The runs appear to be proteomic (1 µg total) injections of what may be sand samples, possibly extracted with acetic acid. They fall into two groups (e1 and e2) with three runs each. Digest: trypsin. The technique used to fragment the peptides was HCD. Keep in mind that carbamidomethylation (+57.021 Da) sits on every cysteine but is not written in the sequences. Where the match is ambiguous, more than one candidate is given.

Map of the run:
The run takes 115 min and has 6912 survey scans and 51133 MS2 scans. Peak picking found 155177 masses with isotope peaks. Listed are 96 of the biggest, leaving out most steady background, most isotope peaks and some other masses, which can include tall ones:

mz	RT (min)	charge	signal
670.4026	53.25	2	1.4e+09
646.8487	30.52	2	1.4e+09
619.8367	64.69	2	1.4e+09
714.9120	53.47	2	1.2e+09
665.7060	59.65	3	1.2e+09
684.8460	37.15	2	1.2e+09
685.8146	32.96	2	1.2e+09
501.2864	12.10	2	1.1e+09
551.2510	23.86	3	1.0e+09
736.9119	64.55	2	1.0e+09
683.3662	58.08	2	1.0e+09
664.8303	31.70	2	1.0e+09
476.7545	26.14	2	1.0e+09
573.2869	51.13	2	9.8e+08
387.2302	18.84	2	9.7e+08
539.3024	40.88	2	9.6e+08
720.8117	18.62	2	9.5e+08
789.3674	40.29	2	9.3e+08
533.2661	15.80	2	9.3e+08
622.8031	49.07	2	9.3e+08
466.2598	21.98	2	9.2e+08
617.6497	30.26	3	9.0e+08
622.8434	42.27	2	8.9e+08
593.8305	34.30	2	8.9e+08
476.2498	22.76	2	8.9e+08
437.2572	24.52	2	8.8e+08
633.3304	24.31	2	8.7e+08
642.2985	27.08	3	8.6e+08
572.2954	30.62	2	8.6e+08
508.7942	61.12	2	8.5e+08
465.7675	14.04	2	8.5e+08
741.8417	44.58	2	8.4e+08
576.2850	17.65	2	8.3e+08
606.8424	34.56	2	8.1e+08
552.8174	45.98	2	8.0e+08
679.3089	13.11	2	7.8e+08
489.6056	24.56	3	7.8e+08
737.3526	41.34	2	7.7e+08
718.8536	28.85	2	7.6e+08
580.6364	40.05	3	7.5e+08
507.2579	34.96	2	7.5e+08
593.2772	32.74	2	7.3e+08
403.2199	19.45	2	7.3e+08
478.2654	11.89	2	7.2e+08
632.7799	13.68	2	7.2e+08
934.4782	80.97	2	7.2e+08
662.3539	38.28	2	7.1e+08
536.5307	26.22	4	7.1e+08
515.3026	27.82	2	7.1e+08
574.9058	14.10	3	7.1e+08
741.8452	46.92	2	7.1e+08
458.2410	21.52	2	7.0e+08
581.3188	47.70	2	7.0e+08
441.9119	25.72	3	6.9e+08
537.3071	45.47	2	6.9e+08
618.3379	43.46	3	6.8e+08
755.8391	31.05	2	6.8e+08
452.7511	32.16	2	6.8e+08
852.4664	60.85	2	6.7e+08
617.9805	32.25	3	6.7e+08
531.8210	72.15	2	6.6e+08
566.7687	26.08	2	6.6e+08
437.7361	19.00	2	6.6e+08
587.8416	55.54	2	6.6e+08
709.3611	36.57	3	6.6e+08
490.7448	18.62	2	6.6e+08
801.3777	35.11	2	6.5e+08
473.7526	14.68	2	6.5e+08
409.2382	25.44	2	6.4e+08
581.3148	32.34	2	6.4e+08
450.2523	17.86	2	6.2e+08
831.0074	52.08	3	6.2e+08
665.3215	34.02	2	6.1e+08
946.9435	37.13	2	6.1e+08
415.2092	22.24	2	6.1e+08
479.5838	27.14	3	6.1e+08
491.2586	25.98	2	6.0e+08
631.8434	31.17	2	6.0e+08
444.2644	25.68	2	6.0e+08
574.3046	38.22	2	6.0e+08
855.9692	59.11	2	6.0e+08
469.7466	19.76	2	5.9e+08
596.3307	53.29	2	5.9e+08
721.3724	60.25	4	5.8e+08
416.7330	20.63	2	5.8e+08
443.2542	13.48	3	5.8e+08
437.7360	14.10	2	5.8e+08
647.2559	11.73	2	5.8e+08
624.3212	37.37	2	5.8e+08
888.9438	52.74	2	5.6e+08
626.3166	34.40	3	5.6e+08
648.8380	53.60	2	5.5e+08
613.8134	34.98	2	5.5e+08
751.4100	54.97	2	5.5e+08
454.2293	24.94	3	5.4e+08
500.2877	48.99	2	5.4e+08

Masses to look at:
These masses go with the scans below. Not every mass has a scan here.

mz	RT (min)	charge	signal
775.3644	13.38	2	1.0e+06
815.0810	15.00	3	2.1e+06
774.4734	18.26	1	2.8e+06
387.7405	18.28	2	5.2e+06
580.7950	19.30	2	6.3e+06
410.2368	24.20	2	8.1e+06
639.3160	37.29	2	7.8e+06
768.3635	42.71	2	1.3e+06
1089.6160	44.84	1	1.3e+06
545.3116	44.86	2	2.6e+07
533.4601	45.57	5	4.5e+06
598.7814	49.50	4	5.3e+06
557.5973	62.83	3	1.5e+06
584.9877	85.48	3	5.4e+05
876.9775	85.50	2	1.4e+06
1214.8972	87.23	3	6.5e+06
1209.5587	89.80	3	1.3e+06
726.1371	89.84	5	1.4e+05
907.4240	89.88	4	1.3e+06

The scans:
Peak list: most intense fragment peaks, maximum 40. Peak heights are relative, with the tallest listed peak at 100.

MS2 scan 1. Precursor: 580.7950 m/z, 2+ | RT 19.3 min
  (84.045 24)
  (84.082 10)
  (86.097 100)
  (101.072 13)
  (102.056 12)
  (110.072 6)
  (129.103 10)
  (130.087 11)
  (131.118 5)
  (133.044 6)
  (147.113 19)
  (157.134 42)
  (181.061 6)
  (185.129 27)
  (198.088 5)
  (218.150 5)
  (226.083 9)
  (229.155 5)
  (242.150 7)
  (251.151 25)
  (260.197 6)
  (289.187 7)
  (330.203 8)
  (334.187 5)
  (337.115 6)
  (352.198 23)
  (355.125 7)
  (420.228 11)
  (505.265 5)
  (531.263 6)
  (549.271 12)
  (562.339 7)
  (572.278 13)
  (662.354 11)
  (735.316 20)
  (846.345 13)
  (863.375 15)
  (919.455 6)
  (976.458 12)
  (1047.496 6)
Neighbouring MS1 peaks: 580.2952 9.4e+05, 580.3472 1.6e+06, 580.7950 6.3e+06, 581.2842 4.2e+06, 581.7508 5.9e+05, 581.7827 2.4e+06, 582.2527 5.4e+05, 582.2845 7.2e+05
Peak labels: 147.113 -> y1 | 218.150 -> y2 | 289.187 -> y3 | 505.265 -> y5 | 735.316 -> y7 | 863.375 -> y8 | 976.458 -> y9 | 185.129 -> b2 | 129.103 -> y1-H2O | 130.087 -> y1-NH3 | 846.345 -> y8-NH3 | 157.134 -> a2 | 572.278 -> precursor-NH3^2 | 242.150 -> internal LQ | 84.045 -> imm. E-H2O | 84.082 -> imm. K-NH3 | 86.097 -> imm. L/I | 101.072 -> imm. Q | 102.056 -> imm. E
Plausible peptides:
1. ALLQDDSEAAK	99%

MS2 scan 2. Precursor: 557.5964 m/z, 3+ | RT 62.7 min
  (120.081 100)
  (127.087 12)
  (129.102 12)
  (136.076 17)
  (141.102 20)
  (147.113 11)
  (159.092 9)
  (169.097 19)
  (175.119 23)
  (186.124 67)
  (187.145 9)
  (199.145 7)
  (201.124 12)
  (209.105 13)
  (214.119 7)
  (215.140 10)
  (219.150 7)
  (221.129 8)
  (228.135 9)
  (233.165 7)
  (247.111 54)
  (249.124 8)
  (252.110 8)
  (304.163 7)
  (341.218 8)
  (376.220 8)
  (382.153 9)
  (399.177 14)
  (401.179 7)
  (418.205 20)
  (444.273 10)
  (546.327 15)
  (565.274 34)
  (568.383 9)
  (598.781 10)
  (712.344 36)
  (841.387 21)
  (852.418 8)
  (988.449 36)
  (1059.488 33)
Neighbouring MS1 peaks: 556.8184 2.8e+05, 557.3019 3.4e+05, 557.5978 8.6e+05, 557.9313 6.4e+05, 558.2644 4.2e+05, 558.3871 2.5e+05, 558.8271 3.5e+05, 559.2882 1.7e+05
Peak labels: 175.119 -> y1 | 304.163 -> y2 | 418.205 -> y3 | 565.274 -> y4 | 712.344 -> y5 | 841.387 -> y6 | 988.449 -> y7 | 1059.488 -> y8 | 598.781 -> y9^2 | 214.119 -> b2 | 401.179 -> y3-NH3 | 186.124 -> a2 | 209.105 -> internal HA | 252.110 -> internal NH | 399.177 -> internal FNH | 120.081 -> imm. F
Plausible peptides:
1. NVFNHAFEFFNER	99%

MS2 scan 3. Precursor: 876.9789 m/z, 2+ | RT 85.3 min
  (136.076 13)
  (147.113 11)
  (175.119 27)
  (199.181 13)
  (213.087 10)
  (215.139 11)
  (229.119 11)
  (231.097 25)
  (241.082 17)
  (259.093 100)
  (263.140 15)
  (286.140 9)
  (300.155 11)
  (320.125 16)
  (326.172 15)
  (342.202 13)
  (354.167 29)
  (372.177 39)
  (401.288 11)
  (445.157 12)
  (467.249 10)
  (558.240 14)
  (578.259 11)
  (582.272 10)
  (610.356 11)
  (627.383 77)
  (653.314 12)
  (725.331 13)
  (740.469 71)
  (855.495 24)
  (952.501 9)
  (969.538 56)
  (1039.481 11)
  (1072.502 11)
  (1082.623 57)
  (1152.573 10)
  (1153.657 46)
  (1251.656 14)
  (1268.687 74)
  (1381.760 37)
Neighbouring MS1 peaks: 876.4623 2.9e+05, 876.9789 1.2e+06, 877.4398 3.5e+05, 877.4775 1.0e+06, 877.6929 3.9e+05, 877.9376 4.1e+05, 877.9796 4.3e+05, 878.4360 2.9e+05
Peak labels: 175.119 -> y1 | 401.288 -> y3 | 627.383 -> y5 | 740.469 -> y6 | 855.495 -> y7 | 969.538 -> y8 | 1082.623 -> y9 | 1153.657 -> y10 | 1268.687 -> y11 | 1381.760 -> y12 | 259.093 -> b2 | 372.177 -> b3 | 610.356 -> y5-NH3 | 1251.656 -> y11-NH3 | 241.082 -> b2-H2O | 354.167 -> b3-H2O | 467.249 -> b4-H2O | 582.272 -> b5-H2O | 653.314 -> b6-H2O | 231.097 -> a2 | 229.119 -> internal ID | 300.155 -> internal IDA | 326.172 -> internal DLP | 342.202 -> internal IID
Plausible peptides:
1. EEIIDALNDLPELIR	99%

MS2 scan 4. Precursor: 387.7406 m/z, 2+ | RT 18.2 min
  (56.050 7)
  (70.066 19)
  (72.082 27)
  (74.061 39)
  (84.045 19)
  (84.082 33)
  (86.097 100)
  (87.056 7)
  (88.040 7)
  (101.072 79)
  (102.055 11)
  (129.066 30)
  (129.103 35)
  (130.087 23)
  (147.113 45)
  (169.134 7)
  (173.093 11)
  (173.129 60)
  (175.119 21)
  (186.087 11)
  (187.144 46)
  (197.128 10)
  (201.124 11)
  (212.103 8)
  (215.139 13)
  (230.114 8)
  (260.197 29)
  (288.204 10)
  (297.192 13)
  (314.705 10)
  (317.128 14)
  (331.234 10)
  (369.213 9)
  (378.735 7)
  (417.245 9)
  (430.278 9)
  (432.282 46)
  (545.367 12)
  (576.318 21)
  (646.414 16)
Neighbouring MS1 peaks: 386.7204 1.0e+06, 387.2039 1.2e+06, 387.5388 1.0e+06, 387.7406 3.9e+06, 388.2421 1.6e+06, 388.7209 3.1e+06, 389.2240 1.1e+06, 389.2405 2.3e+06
Peak labels: 147.113 -> y1 | 260.197 -> y2 | 331.234 -> y3 | 432.282 -> y4 | 545.367 -> y5 | 646.414 -> y6 | 129.066 -> b2 | 230.114 -> b3 | 129.103 -> y1-H2O | 130.087 -> y1-NH3 | 314.705 -> y6-H2O^2 | 212.103 -> b3-H2O | 101.072 -> a2 | 378.735 -> precursor-H2O^2 | 173.093 -> internal AT | 187.144 -> internal TI-CO | 197.128 -> internal TI-H2O | 215.139 -> internal TI | 74.061 -> imm. T | 84.082 -> imm. K-NH3 | 86.097 -> imm. L/I
Plausible peptides:
1. GATITALK	99%

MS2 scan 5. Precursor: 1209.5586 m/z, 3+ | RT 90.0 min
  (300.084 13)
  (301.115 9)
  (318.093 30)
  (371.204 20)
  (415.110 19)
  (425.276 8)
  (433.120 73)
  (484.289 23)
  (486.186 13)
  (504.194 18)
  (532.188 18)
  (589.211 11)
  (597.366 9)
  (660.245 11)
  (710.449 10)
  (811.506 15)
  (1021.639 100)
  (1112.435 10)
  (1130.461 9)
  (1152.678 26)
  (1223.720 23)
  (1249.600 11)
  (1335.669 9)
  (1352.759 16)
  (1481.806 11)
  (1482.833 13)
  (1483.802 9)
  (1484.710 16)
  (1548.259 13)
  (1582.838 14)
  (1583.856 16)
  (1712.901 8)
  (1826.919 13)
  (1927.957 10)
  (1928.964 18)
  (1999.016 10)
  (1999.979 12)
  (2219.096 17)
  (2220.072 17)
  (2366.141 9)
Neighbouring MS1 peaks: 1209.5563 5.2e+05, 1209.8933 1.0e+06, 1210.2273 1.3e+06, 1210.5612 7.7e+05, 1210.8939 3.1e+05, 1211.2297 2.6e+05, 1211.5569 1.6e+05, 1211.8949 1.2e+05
Peak labels: 371.204 -> y3 | 484.289 -> y4 | 597.366 -> y5 | 710.449 -> y6 | 811.506 -> y7 | 1021.639 -> y9 | 1152.678 -> y10 | 1223.720 -> y11 | 1352.759 -> y12 | 1481.806 -> y13 | 1582.838 -> y14 | 1826.919 -> y16 | 1927.957 -> y17 | 1999.016 -> y18 | 2219.096 -> y20 | 2366.141 -> y21 | 1548.259 -> y29^2 | 318.093 -> b3 | 433.120 -> b4 | 532.188 -> b5 | 589.211 -> b6 | 660.245 -> b7 | 1130.461 -> b12 | 300.084 -> b3-H2O | 415.110 -> b4-H2O | 1112.435 -> b12-H2O | 504.194 -> a5 | 301.115 -> internal GDQ | 425.276 -> internal PLTL | 1928.964 -> y17 iso1
Plausible peptides:
1. DSDDVGAGDQGIMFGYATDETEEAMPLTLLLSHK	99%

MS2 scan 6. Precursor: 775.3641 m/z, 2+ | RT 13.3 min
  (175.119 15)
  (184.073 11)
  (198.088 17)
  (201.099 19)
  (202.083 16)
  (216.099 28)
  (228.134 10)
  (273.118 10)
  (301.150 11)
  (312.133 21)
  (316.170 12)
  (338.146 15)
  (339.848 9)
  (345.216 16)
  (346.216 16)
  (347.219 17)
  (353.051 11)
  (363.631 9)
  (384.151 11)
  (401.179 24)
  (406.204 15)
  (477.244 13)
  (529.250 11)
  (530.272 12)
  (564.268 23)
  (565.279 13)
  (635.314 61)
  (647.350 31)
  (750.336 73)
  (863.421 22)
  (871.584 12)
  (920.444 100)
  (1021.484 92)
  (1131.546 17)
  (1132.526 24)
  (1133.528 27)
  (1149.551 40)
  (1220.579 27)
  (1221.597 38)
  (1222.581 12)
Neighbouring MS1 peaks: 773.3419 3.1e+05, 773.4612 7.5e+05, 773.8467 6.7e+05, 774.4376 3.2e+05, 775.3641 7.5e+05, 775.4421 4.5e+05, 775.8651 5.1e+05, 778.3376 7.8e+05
Peak labels: 175.119 -> y1 | 406.204 -> y4 | 477.244 -> y5 | 564.268 -> y6 | 635.314 -> y7 | 750.336 -> y8 | 863.421 -> y9 | 920.444 -> y10 | 1021.484 -> y11 | 1149.551 -> y12 | 1220.579 -> y13 | 202.083 -> b3 | 401.179 -> b5 | 1131.546 -> y12-H2O | 1132.526 -> y12-NH3 | 184.073 -> b3-H2O | 312.133 -> b4-H2O | 384.151 -> b5-NH3 | 198.088 -> internal SQ-H2O | 216.099 -> internal SQ | 273.118 -> internal GSQ | 301.150 -> internal AQT | 1133.528 -> y12-NH3 iso1
Plausible peptides:
1. GGSQAQTGIDASASSGR	99%

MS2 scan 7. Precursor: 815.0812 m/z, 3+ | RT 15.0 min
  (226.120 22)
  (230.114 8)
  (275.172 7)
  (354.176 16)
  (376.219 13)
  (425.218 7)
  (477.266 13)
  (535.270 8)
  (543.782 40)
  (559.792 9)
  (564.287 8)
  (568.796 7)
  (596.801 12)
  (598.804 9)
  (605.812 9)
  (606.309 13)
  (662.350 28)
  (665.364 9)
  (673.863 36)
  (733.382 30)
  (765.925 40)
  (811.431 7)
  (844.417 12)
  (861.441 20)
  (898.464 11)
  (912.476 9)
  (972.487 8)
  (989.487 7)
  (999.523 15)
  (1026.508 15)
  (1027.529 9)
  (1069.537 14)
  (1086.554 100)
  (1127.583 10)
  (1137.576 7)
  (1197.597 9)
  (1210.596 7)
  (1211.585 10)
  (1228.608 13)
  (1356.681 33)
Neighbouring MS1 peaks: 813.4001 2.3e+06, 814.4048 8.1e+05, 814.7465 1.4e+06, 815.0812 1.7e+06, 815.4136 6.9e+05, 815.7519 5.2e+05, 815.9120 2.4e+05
Peak labels: -
Plausible peptides: no reliable match

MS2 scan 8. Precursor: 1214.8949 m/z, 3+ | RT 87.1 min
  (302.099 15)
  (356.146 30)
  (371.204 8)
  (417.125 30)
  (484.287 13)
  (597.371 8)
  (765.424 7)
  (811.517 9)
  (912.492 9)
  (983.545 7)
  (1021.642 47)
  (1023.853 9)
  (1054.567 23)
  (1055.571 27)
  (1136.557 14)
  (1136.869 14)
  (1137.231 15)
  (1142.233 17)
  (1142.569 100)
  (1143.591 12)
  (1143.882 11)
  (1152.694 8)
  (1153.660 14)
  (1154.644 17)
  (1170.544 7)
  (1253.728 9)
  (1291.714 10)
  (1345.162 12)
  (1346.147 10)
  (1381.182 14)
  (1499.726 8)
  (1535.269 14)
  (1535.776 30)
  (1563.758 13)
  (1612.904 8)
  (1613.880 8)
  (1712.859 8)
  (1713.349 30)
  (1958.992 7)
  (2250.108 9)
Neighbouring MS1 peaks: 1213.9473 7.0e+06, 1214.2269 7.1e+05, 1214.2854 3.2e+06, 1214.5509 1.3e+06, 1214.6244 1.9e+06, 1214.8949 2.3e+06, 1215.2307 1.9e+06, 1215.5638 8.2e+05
Compared with scan 5, the neutral mass is about 16.01 Da heavier. Shared peaks include scan 5's y3, y4, y5, y9 and y10.
Peak labels: 371.204 -> y3 | 484.287 -> y4 | 597.371 -> y5 | 1021.642 -> y9 | 1152.694 -> y10
Plausible peptides:
1. DSDDVGAGDQGIM(ox)FGYATDETEEAMPLTLLLSHK	55%
2. DSDDVGAGDQGIMFGYATDETEEAM(ox)PLTLLLSHK	5%
The peaks do not settle the modification site.

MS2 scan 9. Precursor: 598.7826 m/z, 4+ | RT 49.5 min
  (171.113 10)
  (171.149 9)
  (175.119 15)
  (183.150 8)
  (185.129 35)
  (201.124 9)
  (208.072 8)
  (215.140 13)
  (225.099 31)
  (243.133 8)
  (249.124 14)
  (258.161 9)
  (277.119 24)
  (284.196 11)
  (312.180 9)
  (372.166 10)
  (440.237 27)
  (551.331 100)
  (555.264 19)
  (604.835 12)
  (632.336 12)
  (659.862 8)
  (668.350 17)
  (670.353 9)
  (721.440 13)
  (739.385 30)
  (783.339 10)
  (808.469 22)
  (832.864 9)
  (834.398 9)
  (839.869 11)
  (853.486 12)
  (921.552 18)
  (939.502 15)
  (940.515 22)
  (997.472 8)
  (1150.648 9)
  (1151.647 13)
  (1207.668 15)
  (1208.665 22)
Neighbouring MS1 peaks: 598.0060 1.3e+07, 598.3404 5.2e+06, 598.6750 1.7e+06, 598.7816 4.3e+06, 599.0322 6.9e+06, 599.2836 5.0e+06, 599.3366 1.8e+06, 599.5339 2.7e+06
Peak labels: -
Plausible peptides: not identified
A peptide near this m/z would explain some peaks: IAVATQGPISIAIDAGHR [z=3] - 175.119 -> y1 | 185.129 -> b2 | 284.196 -> b3 | 312.180 -> y2 | 440.237 -> y4 | 555.264 -> y5 | 668.350 -> y6 | 739.385 -> y7 | 939.502 -> y9

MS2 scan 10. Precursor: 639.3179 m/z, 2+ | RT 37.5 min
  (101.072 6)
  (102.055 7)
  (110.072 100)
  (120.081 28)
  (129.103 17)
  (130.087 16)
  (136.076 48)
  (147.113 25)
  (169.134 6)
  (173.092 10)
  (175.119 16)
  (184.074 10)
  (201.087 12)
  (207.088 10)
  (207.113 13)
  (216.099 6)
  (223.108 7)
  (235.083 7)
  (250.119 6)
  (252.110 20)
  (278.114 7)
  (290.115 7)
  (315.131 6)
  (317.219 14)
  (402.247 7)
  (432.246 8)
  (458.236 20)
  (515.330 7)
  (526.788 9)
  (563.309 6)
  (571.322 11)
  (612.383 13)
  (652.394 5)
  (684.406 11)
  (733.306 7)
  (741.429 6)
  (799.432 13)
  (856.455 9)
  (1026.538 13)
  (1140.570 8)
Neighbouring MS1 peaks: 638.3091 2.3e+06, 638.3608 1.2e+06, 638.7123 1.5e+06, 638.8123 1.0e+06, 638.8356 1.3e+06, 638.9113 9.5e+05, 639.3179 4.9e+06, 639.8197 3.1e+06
Peak labels: 147.113 -> y1 | 317.219 -> y3 | 432.246 -> y4 | 1140.570 -> y10 | 252.110 -> b2 | 733.306 -> b6 | 129.103 -> y1-H2O | 130.087 -> y1-NH3 | 235.083 -> b2-NH3 | 250.119 -> internal NY-CO | 278.114 -> internal NY | 110.072 -> imm. H | 120.081 -> imm. F | 136.076 -> imm. Y
Plausible peptides:
1. HNGFNYIDGLK	99%

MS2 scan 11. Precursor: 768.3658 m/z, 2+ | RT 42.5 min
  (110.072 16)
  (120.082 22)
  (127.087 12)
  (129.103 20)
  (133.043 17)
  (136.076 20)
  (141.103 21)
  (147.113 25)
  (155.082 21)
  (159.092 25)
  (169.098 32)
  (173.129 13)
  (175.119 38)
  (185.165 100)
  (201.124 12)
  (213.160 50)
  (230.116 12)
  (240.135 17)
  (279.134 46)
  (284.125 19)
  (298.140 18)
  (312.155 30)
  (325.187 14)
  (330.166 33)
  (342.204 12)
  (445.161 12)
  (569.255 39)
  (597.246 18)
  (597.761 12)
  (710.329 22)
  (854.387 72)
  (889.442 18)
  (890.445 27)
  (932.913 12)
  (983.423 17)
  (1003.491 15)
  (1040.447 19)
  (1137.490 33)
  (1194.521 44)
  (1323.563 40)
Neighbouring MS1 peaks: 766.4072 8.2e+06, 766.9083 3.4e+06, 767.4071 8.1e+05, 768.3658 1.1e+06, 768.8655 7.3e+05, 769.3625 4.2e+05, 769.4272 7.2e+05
Peak labels: 175.119 -> y1 | 597.246 -> y4 | 710.329 -> y5 | 854.387 -> y7 | 983.423 -> y8 | 1040.447 -> y9 | 1137.490 -> y10 | 569.255 -> y10^2 | 1194.521 -> y11 | 597.761 -> y11^2 | 1323.563 -> y12 | 213.160 -> b2 | 342.204 -> b3 | 185.165 -> a2 | 127.087 -> internal GP-CO | 155.082 -> internal GP | 173.129 -> internal SL-CO | 201.124 -> internal SL | 284.125 -> internal EGP | 120.082 -> imm. F | 133.043 -> imm. C(cam)
Plausible peptides:
1. VIEGPGEGSLCFDR	99%

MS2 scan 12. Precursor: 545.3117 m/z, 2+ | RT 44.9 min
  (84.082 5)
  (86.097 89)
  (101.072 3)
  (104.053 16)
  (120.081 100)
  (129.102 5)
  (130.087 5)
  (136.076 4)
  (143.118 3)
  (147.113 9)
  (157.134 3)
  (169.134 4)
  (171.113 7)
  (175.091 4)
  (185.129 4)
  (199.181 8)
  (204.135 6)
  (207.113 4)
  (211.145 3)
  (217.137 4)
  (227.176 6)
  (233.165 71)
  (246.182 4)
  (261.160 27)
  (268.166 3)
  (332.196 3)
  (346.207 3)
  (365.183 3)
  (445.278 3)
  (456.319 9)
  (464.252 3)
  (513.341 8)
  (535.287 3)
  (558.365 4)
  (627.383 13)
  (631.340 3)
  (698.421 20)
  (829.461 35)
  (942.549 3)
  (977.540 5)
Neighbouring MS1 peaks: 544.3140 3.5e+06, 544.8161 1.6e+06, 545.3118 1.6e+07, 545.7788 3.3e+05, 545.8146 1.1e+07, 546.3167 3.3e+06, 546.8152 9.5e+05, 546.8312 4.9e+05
Peak labels: 147.113 -> y1 | 246.182 -> y2 | 456.319 -> y4 | 513.341 -> y5 | 627.383 -> y6 | 698.421 -> y7 | 829.461 -> y8 | 942.549 -> y9 | 261.160 -> b2 | 129.102 -> y1-H2O | 130.087 -> y1-NH3 | 233.165 -> a2 | 211.145 -> internal PL | 268.166 -> internal GPL | 84.082 -> imm. K-NH3 | 86.097 -> imm. L/I | 104.053 -> imm. M | 120.081 -> imm. F
Plausible peptides:
1. FLMANGPLVK	99%

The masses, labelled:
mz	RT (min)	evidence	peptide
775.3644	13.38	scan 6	GGSQAQTGIDASASSGR
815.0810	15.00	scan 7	no label
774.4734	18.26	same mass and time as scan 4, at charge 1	GATITALK
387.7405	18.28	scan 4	GATITALK
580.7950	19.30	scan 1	ALLQDDSEAAK
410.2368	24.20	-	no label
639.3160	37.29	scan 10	HNGFNYIDGLK
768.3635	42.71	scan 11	VIEGPGEGSLCFDR
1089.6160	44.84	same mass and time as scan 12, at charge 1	FLMANGPLVK
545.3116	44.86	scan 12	FLMANGPLVK
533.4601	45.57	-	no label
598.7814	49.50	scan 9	no label
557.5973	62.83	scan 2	NVFNHAFEFFNER
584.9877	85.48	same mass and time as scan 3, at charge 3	EEIIDALNDLPELIR
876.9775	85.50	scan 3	EEIIDALNDLPELIR
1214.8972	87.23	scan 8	DSDDVGAGDQGIM(ox)FGYATDETEEAMPLTLLLSHK (uncertain)
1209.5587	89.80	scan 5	DSDDVGAGDQGIMFGYATDETEEAMPLTLLLSHK
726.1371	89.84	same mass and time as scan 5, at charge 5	DSDDVGAGDQGIMFGYATDETEEAMPLTLLLSHK
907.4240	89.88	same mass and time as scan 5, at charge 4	DSDDVGAGDQGIMFGYATDETEEAMPLTLLLSHK